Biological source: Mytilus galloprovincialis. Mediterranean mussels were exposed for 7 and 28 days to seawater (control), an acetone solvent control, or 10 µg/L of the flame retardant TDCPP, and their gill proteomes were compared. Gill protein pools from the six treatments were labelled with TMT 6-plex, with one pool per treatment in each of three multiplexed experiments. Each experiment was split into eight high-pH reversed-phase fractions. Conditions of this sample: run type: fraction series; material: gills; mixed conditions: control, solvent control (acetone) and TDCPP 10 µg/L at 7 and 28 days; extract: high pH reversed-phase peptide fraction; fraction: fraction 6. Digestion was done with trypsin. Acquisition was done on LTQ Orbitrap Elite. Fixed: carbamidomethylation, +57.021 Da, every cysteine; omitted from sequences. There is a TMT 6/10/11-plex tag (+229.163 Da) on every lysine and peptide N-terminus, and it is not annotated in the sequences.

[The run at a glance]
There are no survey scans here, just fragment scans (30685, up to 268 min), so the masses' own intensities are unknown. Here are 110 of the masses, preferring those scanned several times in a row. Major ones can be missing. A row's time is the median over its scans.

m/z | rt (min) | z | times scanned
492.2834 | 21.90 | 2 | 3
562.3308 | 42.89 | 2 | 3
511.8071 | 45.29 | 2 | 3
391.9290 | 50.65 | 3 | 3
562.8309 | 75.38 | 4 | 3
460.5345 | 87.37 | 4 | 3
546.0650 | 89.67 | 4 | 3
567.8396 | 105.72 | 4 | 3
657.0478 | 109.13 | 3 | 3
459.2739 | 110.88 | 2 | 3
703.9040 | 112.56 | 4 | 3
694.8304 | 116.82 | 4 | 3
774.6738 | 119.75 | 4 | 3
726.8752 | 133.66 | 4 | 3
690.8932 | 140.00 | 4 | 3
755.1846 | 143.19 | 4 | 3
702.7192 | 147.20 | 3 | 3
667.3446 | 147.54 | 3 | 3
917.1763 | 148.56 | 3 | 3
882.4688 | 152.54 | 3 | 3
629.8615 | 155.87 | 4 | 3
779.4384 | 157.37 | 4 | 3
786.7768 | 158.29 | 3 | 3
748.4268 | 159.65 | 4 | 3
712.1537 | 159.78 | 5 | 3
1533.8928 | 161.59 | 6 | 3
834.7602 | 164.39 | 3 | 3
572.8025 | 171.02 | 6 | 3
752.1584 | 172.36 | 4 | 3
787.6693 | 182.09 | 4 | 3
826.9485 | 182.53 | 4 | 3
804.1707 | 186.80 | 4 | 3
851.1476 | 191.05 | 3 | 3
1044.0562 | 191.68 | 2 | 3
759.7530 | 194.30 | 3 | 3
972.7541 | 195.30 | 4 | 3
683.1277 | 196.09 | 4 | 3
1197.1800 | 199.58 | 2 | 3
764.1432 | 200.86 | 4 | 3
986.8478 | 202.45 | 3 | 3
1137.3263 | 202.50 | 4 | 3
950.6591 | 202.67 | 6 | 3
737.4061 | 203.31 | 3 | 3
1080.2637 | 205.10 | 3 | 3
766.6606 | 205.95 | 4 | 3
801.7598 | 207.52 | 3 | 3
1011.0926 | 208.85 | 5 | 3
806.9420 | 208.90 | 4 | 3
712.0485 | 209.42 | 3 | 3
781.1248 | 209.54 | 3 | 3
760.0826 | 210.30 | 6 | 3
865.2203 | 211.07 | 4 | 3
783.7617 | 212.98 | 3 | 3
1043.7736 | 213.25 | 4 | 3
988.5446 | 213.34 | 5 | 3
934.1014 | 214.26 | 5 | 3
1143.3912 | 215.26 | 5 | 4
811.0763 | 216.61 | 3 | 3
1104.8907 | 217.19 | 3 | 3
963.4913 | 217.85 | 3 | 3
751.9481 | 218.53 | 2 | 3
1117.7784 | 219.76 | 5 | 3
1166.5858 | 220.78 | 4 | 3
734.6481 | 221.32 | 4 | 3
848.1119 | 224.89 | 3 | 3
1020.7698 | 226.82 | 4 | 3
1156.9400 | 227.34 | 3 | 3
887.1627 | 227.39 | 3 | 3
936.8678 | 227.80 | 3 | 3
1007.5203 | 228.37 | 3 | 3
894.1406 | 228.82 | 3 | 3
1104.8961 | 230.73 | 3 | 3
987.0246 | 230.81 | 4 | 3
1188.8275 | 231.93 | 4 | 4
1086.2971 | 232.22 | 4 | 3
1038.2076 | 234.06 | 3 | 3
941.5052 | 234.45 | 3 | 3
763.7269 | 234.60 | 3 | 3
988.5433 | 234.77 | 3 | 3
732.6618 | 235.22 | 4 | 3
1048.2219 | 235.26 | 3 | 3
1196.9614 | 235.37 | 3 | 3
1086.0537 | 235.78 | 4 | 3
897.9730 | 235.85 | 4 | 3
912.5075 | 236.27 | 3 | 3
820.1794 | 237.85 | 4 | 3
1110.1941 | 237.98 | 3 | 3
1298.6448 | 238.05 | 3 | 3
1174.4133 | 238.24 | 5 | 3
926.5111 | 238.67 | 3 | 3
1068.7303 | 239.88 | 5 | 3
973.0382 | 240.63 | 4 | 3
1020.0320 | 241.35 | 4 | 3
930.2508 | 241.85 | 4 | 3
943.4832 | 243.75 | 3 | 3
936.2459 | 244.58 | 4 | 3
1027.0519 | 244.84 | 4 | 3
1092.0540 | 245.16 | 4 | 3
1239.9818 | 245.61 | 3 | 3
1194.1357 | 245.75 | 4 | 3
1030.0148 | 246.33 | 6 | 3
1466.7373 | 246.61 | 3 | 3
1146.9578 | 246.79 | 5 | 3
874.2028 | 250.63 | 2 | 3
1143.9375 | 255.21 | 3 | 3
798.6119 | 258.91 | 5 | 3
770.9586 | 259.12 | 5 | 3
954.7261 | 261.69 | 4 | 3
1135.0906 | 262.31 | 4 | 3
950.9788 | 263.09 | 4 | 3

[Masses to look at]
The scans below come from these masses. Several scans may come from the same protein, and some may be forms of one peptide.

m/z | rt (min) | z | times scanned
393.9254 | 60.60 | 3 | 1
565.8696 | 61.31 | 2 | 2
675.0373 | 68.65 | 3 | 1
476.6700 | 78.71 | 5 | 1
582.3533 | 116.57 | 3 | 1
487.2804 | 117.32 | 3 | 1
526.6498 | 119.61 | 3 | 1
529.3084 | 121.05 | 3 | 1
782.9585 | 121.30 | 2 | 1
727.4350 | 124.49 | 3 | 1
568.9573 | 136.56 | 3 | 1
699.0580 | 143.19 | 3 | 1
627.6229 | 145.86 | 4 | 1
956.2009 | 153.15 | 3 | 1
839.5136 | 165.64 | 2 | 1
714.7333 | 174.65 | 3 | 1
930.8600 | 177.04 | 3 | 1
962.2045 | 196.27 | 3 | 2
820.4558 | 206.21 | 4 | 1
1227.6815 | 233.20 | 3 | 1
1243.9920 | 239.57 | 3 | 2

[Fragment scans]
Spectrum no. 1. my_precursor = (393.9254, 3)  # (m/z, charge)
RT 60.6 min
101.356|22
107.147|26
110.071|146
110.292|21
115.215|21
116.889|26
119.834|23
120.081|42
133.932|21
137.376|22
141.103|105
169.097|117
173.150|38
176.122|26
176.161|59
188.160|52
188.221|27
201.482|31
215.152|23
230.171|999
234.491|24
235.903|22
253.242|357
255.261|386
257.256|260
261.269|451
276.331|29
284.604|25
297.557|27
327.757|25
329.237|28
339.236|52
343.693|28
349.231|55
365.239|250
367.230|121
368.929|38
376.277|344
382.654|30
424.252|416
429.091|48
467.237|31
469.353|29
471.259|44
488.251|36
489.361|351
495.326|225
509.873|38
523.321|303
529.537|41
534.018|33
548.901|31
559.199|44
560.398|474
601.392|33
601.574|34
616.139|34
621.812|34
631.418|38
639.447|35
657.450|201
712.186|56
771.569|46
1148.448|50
Identified fragments: 230.171 [tag ion]; 560.398 [y3]; 424.252 [b2]; 489.361 [y2]; 376.277 [y1]; 523.321 [b3]; 495.326 [a3]; 657.450 [y4]; 110.071 [immonium H]; 367.230 [b1]; 339.236 [a1]
Ranking: {"HGVPALK": "99%"}
Source protein: SCP domain-containing protein (MGAL_10B029064, A0A8B6EJQ6)

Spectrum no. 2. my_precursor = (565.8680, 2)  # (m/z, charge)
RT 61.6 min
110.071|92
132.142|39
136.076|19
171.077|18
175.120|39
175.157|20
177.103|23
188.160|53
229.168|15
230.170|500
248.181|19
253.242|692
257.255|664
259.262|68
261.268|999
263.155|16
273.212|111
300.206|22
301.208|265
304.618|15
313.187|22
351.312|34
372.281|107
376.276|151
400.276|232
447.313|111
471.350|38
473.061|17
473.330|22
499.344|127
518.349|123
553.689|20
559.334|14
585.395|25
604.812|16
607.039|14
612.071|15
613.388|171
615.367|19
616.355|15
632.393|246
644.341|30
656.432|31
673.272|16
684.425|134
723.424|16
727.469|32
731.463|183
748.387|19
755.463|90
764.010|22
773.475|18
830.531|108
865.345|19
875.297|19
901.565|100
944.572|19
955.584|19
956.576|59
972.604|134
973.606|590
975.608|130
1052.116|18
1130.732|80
Identified fragments: 230.170 [tag ion]; 301.208 [b1]; 632.393 [y4]; 400.276 [b2]; 731.463 [y5]; 613.388 [b4]; 376.276 [y1]; 684.425 [b5]; 499.344 [b3]; 518.349 [y3]; 447.313 [y2]; 273.212 [a1]; 830.531 [y6]; 372.281 [a2]; 755.463 [b6]; 1130.732 [parent]; 471.350 [a3]; 727.469 [a6]; 656.432 [a5]; 585.395 [a4]; 313.187 [internal-VVN]; 615.367 [y4-NH3]
Ranking: {"AVVNAAK": "99%"}
Source protein: Coiled-coil domain-containing protein 171 (MGAL_10B033415, A0A8B6FZ96)

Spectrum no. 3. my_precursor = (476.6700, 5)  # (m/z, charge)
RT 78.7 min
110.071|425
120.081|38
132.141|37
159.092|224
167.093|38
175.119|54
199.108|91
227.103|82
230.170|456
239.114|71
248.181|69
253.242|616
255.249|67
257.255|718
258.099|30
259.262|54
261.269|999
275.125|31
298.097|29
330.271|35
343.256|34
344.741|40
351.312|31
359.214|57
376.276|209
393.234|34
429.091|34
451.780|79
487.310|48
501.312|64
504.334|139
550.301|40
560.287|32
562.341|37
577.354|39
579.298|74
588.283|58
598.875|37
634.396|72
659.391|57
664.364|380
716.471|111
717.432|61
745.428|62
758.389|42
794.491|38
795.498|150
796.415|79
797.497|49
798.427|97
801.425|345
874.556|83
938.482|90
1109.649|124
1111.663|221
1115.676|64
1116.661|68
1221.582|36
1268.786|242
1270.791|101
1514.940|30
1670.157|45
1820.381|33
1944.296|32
Identified fragments: 230.170 [tag ion]; 110.071 [immonium H]; 664.364 [y3]; 801.425 [y4]; 159.092 [immonium W]; 376.276 [y1]; 504.334 [y2]; 716.471 [b2]; 938.482 [y5]; 874.556 [a3]; 451.780 [b3(2+)]; 501.312 [b4(2+)]; 359.214 [b1]; 487.310 [y2-NH3]
Ranking: {"EKWVPEITHHCQK": "99%"}
Source protein: Cell division control protein 42 (MGAL_10B017043, A0A8B6BFM8)

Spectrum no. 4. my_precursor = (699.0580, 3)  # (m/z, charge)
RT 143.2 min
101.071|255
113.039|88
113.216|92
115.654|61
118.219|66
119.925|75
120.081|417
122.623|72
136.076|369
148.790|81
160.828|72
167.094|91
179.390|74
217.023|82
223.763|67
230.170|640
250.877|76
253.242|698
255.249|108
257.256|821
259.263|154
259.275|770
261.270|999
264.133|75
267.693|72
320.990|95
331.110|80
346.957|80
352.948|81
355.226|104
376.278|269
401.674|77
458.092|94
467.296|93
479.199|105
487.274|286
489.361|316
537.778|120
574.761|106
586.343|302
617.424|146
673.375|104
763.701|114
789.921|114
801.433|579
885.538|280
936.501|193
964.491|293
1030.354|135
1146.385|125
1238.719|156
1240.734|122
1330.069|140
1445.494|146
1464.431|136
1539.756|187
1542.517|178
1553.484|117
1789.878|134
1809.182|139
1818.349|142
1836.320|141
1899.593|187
Identified fragments: 230.170 [tag ion]; 801.433 [b5]; 120.081 [immonium F]; 136.076 [immonium Y]; 489.361 [y2]; 586.343 [b3]; 964.491 [b6]; 487.274 [b2]; 885.538 [y7]; 376.278 [y1]; 101.071 [immonium Q]; 936.501 [a6]; 617.424 [y3]; 673.375 [b4]
Ranking: {"EQVSQYFVGGGPQLK": "99%"}
Source protein: B9 domain-containing protein 2 (MGAL_10B045109, A0A8B6H6W5)

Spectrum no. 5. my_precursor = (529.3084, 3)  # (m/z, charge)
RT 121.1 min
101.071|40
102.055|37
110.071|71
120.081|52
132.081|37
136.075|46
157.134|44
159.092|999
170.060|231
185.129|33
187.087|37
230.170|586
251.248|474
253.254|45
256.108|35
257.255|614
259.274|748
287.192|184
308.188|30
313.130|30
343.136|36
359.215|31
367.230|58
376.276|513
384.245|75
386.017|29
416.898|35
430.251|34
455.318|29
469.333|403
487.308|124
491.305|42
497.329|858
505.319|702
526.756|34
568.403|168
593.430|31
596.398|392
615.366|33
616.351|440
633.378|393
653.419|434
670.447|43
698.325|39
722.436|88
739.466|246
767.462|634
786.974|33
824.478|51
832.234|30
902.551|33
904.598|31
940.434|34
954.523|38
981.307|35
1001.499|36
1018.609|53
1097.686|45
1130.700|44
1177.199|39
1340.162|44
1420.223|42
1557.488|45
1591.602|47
Identified fragments: 159.092 [immonium W]; 497.329 [b3]; 505.319 [y2]; 767.462 [b6]; 230.170 [tag ion]; 376.276 [y1]; 616.351 [y3-NH3]; 653.419 [b5]; 469.333 [a3]; 633.378 [y3]; 596.398 [b4]; 739.466 [a6]; 287.192 [b1]; 568.403 [a4]; 487.308 [y2-H2O]; 384.245 [b2]; 101.071 [immonium Q]; 102.055 [immonium E]; 615.366 [y3-H2O]; 308.188 [y3-H2O(2+)]
Ranking: {"GPLVGNWQEK": "99%"}
Source protein: Phosphatidylinositol transfer protein N-terminal domain-containing protein (MGAL_10B017931, A0A8B6HP84)

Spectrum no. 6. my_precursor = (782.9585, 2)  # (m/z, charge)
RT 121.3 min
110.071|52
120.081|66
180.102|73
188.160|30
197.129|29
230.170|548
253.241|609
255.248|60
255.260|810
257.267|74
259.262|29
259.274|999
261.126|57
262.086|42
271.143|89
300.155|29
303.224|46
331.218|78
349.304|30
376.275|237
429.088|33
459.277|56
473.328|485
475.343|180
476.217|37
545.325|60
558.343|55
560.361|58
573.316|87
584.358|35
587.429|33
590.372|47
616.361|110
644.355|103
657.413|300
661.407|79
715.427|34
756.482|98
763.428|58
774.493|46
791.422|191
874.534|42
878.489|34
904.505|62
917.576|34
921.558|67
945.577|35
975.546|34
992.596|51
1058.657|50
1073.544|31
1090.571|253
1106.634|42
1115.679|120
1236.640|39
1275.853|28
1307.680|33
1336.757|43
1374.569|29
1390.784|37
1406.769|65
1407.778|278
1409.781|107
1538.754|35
Identified fragments: 230.170 [tag ion]; 1090.571 [b8]; 376.275 [y1]; 791.422 [b5]; 475.343 [y2]; 616.361 [a4]; 644.355 [b4]; 756.482 [y5-H2O]; 573.316 [b3]; 661.407 [y4]; 331.218 [b1]; 921.558 [y6]; 120.081 [immonium F]; 904.505 [b6]; 545.325 [a3]; 763.428 [a5]; 459.277 [b2]; 992.596 [y7]; 590.372 [y3]; 303.224 [a1]; 774.493 [y5]; 1106.634 [y8]; 975.546 [b7]; 1073.544 [b8-NH3]; 300.155 [internal-LAD]
Ranking: {"TQNAFLADVK": "99%"}
Source protein: C-type lectin domain-containing protein (MGAL_10B066371, A0A8B6DQ42)

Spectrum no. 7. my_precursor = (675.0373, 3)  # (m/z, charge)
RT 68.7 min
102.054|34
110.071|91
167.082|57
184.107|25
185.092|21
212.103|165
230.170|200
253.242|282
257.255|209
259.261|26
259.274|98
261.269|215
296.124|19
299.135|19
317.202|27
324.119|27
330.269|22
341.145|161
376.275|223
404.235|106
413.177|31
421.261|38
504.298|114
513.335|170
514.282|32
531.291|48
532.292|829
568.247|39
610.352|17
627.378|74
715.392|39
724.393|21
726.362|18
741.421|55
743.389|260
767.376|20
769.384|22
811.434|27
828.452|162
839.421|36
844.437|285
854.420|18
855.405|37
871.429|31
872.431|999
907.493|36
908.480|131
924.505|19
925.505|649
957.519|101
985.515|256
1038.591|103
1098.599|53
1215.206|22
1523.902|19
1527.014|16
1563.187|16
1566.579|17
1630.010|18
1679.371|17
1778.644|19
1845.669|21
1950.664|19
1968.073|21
Identified fragments: 872.431 [b6]; 532.292 [b3]; 925.505 [y6]; 844.437 [a6]; 743.389 [b5]; 985.515 [b7]; 376.275 [y1]; 230.170 [tag ion]; 513.335 [y2]; 212.103 [internal-PN]; 828.452 [y5]; 341.145 [internal-PNE]; 908.480 [y6-NH3]; 504.298 [a3]; 404.235 [b2]; 1038.591 [y7]; 957.519 [a7]; 110.071 [immonium H]; 627.378 [y3]; 167.082 [internal-PS-H2O]; 741.421 [y4]; 1098.599 [b8]; 715.392 [a5]; 855.405 [b6-NH3]; 907.493 [y6-H2O]; 102.054 [immonium E]; 514.282 [b3-H2O]; 413.177 [internal-PSNN]; 811.434 [y5-NH3]; 317.202 [b1]; 184.107 [internal-PN-CO]; 724.393 [y4-NH3]; 185.092 [internal-PS]; 299.135 [internal-PSN]; 854.420 [b6-H2O]; 726.362 [b5-NH3]; 610.352 [y3-NH3]
Ranking: {"SSQPNEILPSNNHK": "99%"}
Source protein: SCP domain-containing protein (MGAL_10B029064, A0A8B6EJQ6)

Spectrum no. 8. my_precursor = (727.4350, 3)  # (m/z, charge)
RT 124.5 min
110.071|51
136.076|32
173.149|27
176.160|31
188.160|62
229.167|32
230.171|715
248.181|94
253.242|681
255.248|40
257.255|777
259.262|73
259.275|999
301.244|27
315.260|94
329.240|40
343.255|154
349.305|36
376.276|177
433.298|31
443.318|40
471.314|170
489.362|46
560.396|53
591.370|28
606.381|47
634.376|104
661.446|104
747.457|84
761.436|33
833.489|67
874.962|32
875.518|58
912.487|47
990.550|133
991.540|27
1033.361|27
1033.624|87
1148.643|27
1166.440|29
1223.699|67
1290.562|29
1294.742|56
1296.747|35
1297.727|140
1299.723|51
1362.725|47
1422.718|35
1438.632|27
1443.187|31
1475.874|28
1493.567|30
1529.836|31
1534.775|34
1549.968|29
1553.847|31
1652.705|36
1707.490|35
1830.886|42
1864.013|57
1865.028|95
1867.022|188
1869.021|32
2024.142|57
Identified fragments: 230.171 [tag ion]; 376.276 [y1]; 471.314 [b2]; 343.255 [b1]; 990.550 [b6]; 661.446 [y4]; 634.376 [b3]; 315.260 [a1]; 747.457 [b4]; 833.489 [y6]; 875.518 [b5]; 560.396 [y3]; 606.381 [a3]; 489.362 [y2]; 443.318 [a2]; 136.076 [immonium Y]
Ranking: {"LQYLQDKGDTAIK": "99%"}
Source protein: Ras GTPase-activating-like protein IQGAP1 (MGAL_10B071058, A0A8B6EJ05)

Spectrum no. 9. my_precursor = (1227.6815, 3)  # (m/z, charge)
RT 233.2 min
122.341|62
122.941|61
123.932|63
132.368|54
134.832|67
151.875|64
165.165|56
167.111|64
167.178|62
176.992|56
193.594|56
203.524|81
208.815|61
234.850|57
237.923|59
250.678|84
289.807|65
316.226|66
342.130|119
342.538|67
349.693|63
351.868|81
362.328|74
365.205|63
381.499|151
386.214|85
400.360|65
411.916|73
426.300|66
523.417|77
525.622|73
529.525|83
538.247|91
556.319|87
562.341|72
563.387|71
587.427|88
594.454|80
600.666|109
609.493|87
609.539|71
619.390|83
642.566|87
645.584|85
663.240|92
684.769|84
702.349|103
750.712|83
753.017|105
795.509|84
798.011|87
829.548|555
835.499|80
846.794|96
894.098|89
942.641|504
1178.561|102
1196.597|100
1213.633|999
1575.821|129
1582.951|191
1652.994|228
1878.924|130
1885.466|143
Identified fragments: 1213.633 [y11]; 829.548 [b3]; 942.641 [b4]; 1652.994 [b12]; 342.130 [internal-PED]; 1196.597 [y11-NH3]; 587.427 [b1]; 556.319 [y5]; 386.214 [y3]
Ranking: {"KIEIPSGGLLDAPEDLTFLPGFNLEGIPNR": "60%", "something else": "40%"}
Source protein: Alpha-aminoadipic semialdehyde synthase (MGAL_10B066586, A0A8B6BGG4), if the peptide is right

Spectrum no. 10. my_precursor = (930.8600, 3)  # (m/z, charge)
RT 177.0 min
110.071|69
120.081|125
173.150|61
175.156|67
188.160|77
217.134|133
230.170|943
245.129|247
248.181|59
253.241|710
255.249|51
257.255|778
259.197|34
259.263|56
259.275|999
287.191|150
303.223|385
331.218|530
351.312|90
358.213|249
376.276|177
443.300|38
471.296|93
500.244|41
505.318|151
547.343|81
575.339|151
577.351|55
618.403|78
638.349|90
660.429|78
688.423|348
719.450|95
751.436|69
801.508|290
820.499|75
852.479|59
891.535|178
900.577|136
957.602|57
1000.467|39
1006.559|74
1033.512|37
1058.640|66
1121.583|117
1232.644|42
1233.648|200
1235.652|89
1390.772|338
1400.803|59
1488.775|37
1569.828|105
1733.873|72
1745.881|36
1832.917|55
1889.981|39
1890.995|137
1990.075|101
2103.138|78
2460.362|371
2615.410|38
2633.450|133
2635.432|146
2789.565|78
Identified fragments: 230.170 [tag ion]; 331.218 [b1]; 303.223 [a1]; 2460.362 [y20]; 688.423 [b4]; 1390.772 [y10]; 801.508 [b5]; 358.213 [internal-PFL]; 891.535 [y6]; 376.276 [y1]; 505.318 [y2]; 575.339 [b3]; 1890.995 [y15]; 900.577 [b6]; 120.081 [immonium F]; 1121.583 [y8]; 1990.075 [y16]; 719.450 [y4]; 471.296 [internal-PFLL]; 547.343 [a3]; 2103.138 [y17]; 660.429 [a4]; 618.403 [y3]; 820.499 [y5]; 1006.559 [y7]; 1058.640 [b8]; 1400.803 [b11]; 957.602 [b7]; 500.244 [internal-DLRD]; 1488.775 [y11-NH3]
Ranking: {"TPFLLVGTQVDLRDDATTIEK": "99%"}
Source protein: Cell division control protein 42 (MGAL_10B017043, A0A8B6BFM8)

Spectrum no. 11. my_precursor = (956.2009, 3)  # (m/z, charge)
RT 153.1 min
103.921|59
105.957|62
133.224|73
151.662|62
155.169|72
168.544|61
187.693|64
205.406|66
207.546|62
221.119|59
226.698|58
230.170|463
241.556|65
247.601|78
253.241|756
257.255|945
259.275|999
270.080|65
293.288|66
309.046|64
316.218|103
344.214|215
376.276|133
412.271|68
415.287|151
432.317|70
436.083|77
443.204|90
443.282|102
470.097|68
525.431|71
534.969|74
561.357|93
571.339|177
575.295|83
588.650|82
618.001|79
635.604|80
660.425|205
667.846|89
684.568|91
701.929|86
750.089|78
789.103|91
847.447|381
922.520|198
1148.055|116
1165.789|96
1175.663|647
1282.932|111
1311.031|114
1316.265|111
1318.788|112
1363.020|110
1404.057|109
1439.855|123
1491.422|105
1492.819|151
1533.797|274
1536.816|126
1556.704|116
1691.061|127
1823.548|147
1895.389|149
Identified fragments: 1175.663 [y9]; 230.170 [tag ion]; 847.447 [b5]; 344.214 [b1]; 660.425 [y4]; 922.520 [y6]; 571.339 [b3]; 415.287 [a2]; 376.276 [y1]; 316.218 [a1]; 443.282 [b2]; 561.357 [y3]
Ranking: {"NVQFEITGTKDPGVFDVNAK": "90%"}
Source protein: Ras GTPase-activating-like protein IQGAP1 (MGAL_10B071058, A0A8B6EJ05)

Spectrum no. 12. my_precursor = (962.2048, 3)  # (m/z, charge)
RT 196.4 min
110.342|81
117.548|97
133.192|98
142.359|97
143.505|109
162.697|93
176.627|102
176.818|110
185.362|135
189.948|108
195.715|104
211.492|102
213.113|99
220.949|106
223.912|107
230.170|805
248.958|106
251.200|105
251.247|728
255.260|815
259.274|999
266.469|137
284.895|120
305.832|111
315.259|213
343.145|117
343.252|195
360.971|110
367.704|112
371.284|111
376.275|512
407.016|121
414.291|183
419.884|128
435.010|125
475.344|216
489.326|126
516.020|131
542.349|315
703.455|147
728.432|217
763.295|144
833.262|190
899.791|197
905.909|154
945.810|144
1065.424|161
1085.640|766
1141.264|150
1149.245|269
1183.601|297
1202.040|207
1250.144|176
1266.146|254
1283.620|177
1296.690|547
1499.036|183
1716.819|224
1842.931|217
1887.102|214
Identified fragments: 230.170 [tag ion]; 1085.640 [y8]; 1296.690 [b9-NH3]; 376.275 [y1]; 542.349 [b3]; 1183.601 [b8-NH3]; 728.432 [b4]; 475.344 [y2]; 315.259 [a1]; 343.252 [b1]; 414.291 [b2]; 703.455 [y4]
Ranking: {"IAQWNSDRLPIFEPGLDDIVK": "90%"}
Source protein: UDPglucose 6-dehydrogenase (MGAL_10B028227, A0A8B6HJW6)

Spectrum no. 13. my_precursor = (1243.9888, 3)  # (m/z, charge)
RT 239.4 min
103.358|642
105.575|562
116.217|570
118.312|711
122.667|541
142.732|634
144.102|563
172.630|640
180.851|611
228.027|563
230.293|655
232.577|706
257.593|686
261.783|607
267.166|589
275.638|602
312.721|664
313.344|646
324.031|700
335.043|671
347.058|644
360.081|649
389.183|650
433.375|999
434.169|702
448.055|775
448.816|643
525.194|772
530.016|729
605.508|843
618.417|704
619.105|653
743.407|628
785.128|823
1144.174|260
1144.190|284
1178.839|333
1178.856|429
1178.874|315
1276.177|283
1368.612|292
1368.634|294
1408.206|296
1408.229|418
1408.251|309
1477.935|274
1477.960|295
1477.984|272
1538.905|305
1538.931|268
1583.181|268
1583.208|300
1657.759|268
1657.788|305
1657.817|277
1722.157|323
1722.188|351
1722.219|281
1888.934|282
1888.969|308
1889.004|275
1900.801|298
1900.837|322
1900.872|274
Identified fragments: no assignments
Ranking: none found

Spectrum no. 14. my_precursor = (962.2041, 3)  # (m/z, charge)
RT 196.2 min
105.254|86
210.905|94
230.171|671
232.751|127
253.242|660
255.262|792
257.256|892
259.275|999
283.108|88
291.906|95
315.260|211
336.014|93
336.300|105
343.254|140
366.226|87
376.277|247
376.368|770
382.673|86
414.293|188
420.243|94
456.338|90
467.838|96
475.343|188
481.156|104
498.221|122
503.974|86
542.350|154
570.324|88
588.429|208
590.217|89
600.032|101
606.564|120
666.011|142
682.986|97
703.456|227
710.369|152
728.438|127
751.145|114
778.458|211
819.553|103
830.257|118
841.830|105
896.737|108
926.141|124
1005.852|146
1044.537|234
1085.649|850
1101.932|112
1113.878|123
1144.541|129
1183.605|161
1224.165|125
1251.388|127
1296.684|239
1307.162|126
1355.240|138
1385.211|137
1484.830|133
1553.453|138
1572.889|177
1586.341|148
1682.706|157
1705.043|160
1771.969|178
The same precursor as scan 12 and at about the same time. Shared peaks include that scan's b1, b2, b3, b4, y1, y2, y4 and y8.
Identified fragments: 1085.649 [y8]; 230.171 [tag ion]; 376.277 [y1]; 1296.684 [b9-NH3]; 1044.537 [b7]; 703.456 [y4]; 315.260 [a1]; 588.429 [y3]; 414.293 [b2]; 475.343 [y2]; 1183.605 [b8-NH3]; 542.350 [b3]; 343.254 [b1]; 728.438 [b4]; 498.221 [internal-PGLDD]
Ranking: {"IAQWNSDRLPIFEPGLDDIVK": "99%"}
Source protein: UDPglucose 6-dehydrogenase (MGAL_10B028227, A0A8B6HJW6)

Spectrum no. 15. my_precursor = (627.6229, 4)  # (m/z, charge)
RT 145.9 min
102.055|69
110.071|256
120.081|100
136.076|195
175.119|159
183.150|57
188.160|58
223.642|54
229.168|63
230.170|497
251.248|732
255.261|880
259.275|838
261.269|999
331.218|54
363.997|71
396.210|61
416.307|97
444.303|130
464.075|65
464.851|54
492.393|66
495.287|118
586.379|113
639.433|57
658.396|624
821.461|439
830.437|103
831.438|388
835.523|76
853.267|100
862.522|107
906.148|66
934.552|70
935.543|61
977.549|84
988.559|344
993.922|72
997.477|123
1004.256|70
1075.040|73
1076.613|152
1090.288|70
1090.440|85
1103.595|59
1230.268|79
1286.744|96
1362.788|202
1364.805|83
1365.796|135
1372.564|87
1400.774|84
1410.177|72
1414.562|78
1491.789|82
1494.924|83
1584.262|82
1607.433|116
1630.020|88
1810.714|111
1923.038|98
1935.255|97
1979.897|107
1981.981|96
Identified fragments: 658.396 [b4]; 230.170 [tag ion]; 821.461 [b5]; 988.559 [y6]; 136.076 [immonium Y]; 175.119 [y1]; 444.303 [b2]; 416.307 [a2]; 934.552 [b6]; 102.055 [immonium E]; 1103.595 [y7]; 331.218 [b1]
Ranking: {"TIVDYILKDPTEKER": "99%"}
Source protein: Dynein axonemal heavy chain (MGAL_10B087308, A0A8B6GAC4)

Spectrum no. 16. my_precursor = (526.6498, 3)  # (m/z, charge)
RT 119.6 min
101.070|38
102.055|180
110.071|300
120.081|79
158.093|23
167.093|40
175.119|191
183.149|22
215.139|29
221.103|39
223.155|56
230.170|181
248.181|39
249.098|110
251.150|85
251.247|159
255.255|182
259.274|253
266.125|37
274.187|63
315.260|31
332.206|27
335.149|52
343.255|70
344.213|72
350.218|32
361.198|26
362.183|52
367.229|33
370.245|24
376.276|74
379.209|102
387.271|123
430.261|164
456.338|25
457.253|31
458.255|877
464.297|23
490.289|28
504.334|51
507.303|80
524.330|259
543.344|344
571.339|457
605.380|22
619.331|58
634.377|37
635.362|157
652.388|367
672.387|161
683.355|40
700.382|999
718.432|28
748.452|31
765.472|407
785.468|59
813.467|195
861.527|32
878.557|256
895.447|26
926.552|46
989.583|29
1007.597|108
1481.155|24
Identified fragments: no assignments
Ranking: unassigned

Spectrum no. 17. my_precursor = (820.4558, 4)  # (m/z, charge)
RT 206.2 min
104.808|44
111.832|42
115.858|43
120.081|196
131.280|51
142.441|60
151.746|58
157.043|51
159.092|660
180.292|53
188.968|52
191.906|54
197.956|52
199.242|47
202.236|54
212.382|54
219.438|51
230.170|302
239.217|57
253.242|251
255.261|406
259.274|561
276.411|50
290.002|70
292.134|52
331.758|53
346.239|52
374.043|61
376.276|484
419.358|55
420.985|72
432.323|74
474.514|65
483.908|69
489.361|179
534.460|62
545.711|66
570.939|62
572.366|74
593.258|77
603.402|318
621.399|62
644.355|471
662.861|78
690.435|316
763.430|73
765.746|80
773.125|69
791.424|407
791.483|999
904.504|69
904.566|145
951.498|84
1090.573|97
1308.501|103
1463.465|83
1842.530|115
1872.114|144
Relative to scan 6, the neutral mass is about 1713.89 Da heavier. Recurring here: that scan's b4, b5, b6, b8 and y1.
Identified fragments: 791.483 [y5]; 159.092 [immonium W]; 376.276 [y1]; 644.355 [b4]; 791.424 [b5]; 603.402 [y3]; 690.435 [y4]; 230.170 [tag ion]; 120.081 [immonium F]; 489.361 [y2]; 904.566 [y6]; 1090.573 [b8]; 763.430 [a5]; 904.504 [b6]
Ranking: {"TQNAFLADVKDVAENNWITSNLK": "90%"}
Source protein: C-type lectin domain-containing protein (MGAL_10B066371, A0A8B6DQ42)

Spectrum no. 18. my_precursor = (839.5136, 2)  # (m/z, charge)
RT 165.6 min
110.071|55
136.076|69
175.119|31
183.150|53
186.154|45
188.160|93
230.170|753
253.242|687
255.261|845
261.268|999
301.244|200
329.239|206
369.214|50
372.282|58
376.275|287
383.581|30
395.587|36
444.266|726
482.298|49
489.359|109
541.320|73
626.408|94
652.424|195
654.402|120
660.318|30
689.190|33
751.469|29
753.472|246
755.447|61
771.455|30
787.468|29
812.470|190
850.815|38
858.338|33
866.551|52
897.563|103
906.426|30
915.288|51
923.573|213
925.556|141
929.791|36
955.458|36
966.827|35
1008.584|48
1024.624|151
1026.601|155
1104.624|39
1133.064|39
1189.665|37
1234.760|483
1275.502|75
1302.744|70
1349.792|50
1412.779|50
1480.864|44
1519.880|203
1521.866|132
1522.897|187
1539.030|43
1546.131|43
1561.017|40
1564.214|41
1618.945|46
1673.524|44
Identified fragments: 230.170 [tag ion]; 444.266 [b2]; 1234.760 [y9]; 376.275 [y1]; 753.472 [y4]; 923.573 [y6]; 329.239 [b1]; 301.244 [a1]; 652.424 [y3]; 812.470 [b6]; 1026.601 [b8]; 1024.624 [y7]; 925.556 [b7]; 654.402 [b4]; 489.359 [y2]; 897.563 [a7]; 626.408 [a4]; 541.320 [b3]; 1302.744 [b10]; 136.076 [immonium Y]; 755.447 [b5]; 866.551 [y5]; 1349.792 [y10]; 369.214 [internal-PLTG]; 482.298 [internal-PLTGI]; 1008.584 [b8-H2O]; 1189.665 [b9]
Ranking: {"VDPLTGITYIK": "99%"}
Source protein: Adenylate/nucleoside-diphosphate kinase (MGAL_10B016192, A0A8B6EXD2)

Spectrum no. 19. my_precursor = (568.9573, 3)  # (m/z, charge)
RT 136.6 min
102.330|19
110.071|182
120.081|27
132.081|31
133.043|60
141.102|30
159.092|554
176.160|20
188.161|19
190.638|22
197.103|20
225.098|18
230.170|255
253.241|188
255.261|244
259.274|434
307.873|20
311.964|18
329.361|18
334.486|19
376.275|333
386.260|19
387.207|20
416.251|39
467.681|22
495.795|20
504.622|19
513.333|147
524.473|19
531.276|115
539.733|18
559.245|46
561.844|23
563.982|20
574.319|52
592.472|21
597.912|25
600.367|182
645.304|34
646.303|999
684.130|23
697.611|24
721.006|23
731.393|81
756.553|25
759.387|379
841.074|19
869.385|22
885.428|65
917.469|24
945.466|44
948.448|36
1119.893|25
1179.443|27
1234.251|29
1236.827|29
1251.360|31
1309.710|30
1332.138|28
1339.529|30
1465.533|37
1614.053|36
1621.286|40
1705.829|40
Identified fragments: 646.303 [b3]; 159.092 [immonium W]; 759.387 [b4]; 376.275 [y1]; 230.170 [tag ion]; 110.071 [immonium H]; 600.367 [y3]; 513.333 [y2]; 531.276 [b2]; 731.393 [a4]; 133.043 [immonium C(cam)]; 945.466 [b5]; 416.251 [b1]; 645.304 [y8(2+)]; 917.469 [a5]; 197.103 [internal-SH-CO]; 225.098 [internal-SH]
Ranking: {"WN(deam)DLWCSHK": "99%"}
Source protein: C-type lectin domain-containing protein (MGAL_10B066371, A0A8B6DQ42)

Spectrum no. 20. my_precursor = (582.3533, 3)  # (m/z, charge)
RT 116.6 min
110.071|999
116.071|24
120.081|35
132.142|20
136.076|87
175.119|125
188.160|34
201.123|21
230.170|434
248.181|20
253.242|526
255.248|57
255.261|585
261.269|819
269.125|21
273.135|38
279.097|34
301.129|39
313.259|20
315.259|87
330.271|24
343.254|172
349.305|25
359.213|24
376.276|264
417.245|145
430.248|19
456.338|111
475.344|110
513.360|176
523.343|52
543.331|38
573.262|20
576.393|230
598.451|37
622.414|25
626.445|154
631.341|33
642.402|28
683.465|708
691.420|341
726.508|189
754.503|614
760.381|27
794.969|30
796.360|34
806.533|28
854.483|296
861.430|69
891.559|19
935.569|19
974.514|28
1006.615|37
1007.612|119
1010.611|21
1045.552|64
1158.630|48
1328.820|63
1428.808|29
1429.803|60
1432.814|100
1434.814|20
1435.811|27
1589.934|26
Identified fragments: 110.071 [immonium H]; 683.465 [b5]; 754.503 [b6]; 230.170 [tag ion]; 691.420 [y4]; 854.483 [y5]; 376.276 [y1]; 576.393 [y3]; 726.508 [a6]; 513.360 [b3]; 343.254 [b1]; 626.445 [b4]; 456.338 [b2]; 475.344 [y2]; 136.076 [immonium Y]; 315.259 [a1]; 1045.552 [y7-NH3]; 301.129 [internal-HY]; 273.135 [internal-HY-CO]; 598.451 [a4]; 279.097 [internal-YD]; 974.514 [y6-NH3]; 201.123 [internal-TV]; 891.559 [b7]
Ranking: {"IIGLGAHYDTVK": "90%"}
Source protein: Peptidase M28 domain-containing protein (MGAL_10B066690, A0A8B6DKE7)

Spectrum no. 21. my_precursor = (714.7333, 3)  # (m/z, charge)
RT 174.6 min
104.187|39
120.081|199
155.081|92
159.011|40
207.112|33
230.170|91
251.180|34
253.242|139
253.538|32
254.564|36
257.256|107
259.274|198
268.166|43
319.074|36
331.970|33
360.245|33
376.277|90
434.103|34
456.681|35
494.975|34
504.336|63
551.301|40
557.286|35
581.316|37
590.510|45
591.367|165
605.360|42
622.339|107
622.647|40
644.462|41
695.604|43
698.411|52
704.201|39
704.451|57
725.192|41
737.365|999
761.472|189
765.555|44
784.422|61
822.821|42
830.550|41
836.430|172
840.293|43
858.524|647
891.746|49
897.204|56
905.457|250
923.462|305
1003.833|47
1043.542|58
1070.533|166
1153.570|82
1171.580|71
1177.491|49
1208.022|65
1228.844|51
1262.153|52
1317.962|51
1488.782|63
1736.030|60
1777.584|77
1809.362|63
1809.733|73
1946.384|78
Identified fragments: 737.365 [b5]; 858.524 [y6]; 923.462 [b7]; 905.457 [b7-H2O]; 120.081 [immonium F]; 761.472 [y5]; 836.430 [b6]; 1070.533 [b8]; 591.367 [y3]; 622.339 [b4]; 155.081 [internal-PG]; 230.170 [tag ion]; 376.277 [y1]; 1153.570 [b9-H2O]; 1171.580 [b9]; 504.336 [y2]; 704.451 [y4]; 268.166 [internal-LPG]; 551.301 [b3]; 360.245 [a2]
Ranking: {"GTYADVSFTLPGLSQK": "99%"}
Source protein: Tyrosine-protein kinase ephrin type A/B receptor-like domain-containing protein (MGAL_10B092396B, A0A8B6CB28)

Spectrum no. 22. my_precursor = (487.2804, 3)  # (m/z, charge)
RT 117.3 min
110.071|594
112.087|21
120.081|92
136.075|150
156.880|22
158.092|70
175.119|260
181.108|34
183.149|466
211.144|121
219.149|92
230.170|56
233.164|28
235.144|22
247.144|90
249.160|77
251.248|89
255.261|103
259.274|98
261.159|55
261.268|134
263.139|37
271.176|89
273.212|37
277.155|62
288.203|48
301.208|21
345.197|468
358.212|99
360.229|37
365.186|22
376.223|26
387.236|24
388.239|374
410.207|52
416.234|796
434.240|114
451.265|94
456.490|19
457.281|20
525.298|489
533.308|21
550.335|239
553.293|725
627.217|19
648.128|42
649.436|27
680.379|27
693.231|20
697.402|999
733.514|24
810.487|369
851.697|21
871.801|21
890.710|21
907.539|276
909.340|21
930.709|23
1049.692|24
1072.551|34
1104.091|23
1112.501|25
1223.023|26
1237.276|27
Identified fragments: 697.402 [y5]; 416.234 [b2]; 553.293 [b3]; 110.071 [immonium H]; 525.298 [a3]; 345.197 [b1]; 183.149 [internal-PI-CO]; 388.239 [a2]; 810.487 [y6]; 907.539 [y7]; 175.119 [y1]; 550.335 [y4]; 136.075 [immonium Y]; 211.144 [internal-PI]; 434.240 [y3-NH3]; 358.212 [internal-PIF]; 451.265 [y3]; 120.081 [immonium F]; 219.149 [internal-FV-CO]; 247.144 [internal-FV]; 271.176 [y2-NH3]; 249.160 [internal-YL-CO]; 158.092 [y1-NH3]; 277.155 [internal-YL]; 230.170 [tag ion]; 261.159 [internal-IF]; 410.207 [internal-FVY]; 288.203 [y2]; 360.229 [internal-IFV]; 263.139 [internal-VY]; 233.164 [internal-IF-CO]; 680.379 [y5-NH3]; 376.223 [internal-VYL]; 235.144 [internal-VY-CO]; 112.087 [immonium R-NH3]; 533.308 [y4-NH3]; 457.281 [internal-PIFV]
Ranking: {"DAHPIFVYLR": "99%"}
Source protein: Glutathione peroxidase (F1DRM2)

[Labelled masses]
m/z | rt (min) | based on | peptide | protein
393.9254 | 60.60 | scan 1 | HGVPALK | SCP domain-containing protein (A0A8B6EJQ6)
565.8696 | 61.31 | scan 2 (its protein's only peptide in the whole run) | AVVNAAK | Coiled-coil domain-containing protein 171 (A0A8B6FZ96) (rests on one peptide)
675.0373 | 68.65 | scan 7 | SSQPNEILPSNNHK | SCP domain-containing protein (A0A8B6EJQ6)
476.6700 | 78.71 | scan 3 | EKWVPEITHHCQK | Cell division control protein 42 (A0A8B6BFM8)
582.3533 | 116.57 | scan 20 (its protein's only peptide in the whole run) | IIGLGAHYDTVK | Peptidase M28 domain-containing protein (A0A8B6DKE7) (rests on one peptide)
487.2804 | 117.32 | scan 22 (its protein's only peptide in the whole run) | DAHPIFVYLR | Glutathione peroxidase (F1DRM2) (rests on one peptide)
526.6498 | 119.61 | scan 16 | unknown | -
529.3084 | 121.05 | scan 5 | GPLVGNWQEK | Phosphatidylinositol transfer protein N-terminal domain-containing protein (A0A8B6HP84)
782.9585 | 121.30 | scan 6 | TQNAFLADVK | C-type lectin domain-containing protein (A0A8B6DQ42)
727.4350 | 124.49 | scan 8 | LQYLQDKGDTAIK | Ras GTPase-activating-like protein IQGAP1 (A0A8B6EJ05)
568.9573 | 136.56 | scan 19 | WN(deam)DLWCSHK | C-type lectin domain-containing protein (A0A8B6DQ42)
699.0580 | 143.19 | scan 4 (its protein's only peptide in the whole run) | EQVSQYFVGGGPQLK | B9 domain-containing protein 2 (A0A8B6H6W5) (rests on one peptide)
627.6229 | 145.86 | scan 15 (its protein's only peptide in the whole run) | TIVDYILKDPTEKER | Dynein axonemal heavy chain (A0A8B6GAC4) (rests on one peptide)
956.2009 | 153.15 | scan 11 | NVQFEITGTKDPGVFDVNAK | Ras GTPase-activating-like protein IQGAP1 (A0A8B6EJ05)
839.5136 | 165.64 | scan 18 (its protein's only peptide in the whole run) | VDPLTGITYIK | Adenylate/nucleoside-diphosphate kinase (A0A8B6EXD2) (rests on one peptide)
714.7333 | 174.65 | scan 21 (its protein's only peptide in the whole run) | GTYADVSFTLPGLSQK | Tyrosine-protein kinase ephrin type A/B receptor-like domain-containing protein (A0A8B6CB28) (rests on one peptide)
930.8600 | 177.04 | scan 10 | TPFLLVGTQVDLRDDATTIEK | Cell division control protein 42 (A0A8B6BFM8)
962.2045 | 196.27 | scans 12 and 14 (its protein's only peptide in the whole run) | IAQWNSDRLPIFEPGLDDIVK | UDPglucose 6-dehydrogenase (A0A8B6HJW6) (rests on one peptide)
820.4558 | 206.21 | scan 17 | TQNAFLADVKDVAENNWITSNLK | C-type lectin domain-containing protein (A0A8B6DQ42)
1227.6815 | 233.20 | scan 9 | KIEIPSGGLLDAPEDLTFLPGFNLEGIPNR (uncertain) | Alpha-aminoadipic semialdehyde synthase (A0A8B6BGG4), if the peptide is right
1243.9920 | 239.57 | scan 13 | unknown | -

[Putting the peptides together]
- Scans 1 and 7: 2 peptides of SCP domain-containing protein (MGAL_10B029064, A0A8B6EJQ6). These scans cover residues 88-101 and 133-139 of its 270 residues.
- Scans 3 and 10: 2 peptides of Cell division control protein 42 (MGAL_10B017043, A0A8B6BFM8). These scans cover residues 492-525 of its 588 residues.
- Scans 6, 17 and 19: 3 peptides of C-type lectin domain-containing protein (MGAL_10B066371, A0A8B6DQ42). These scans cover residues 78-100 and 160-168 of its 184 residues.
- Scans 8 and 11: 2 peptides of Ras GTPase-activating-like protein IQGAP1 (MGAL_10B071058, A0A8B6EJ05). These scans cover residues 806-818 and 1592-1611 of its 1665 residues.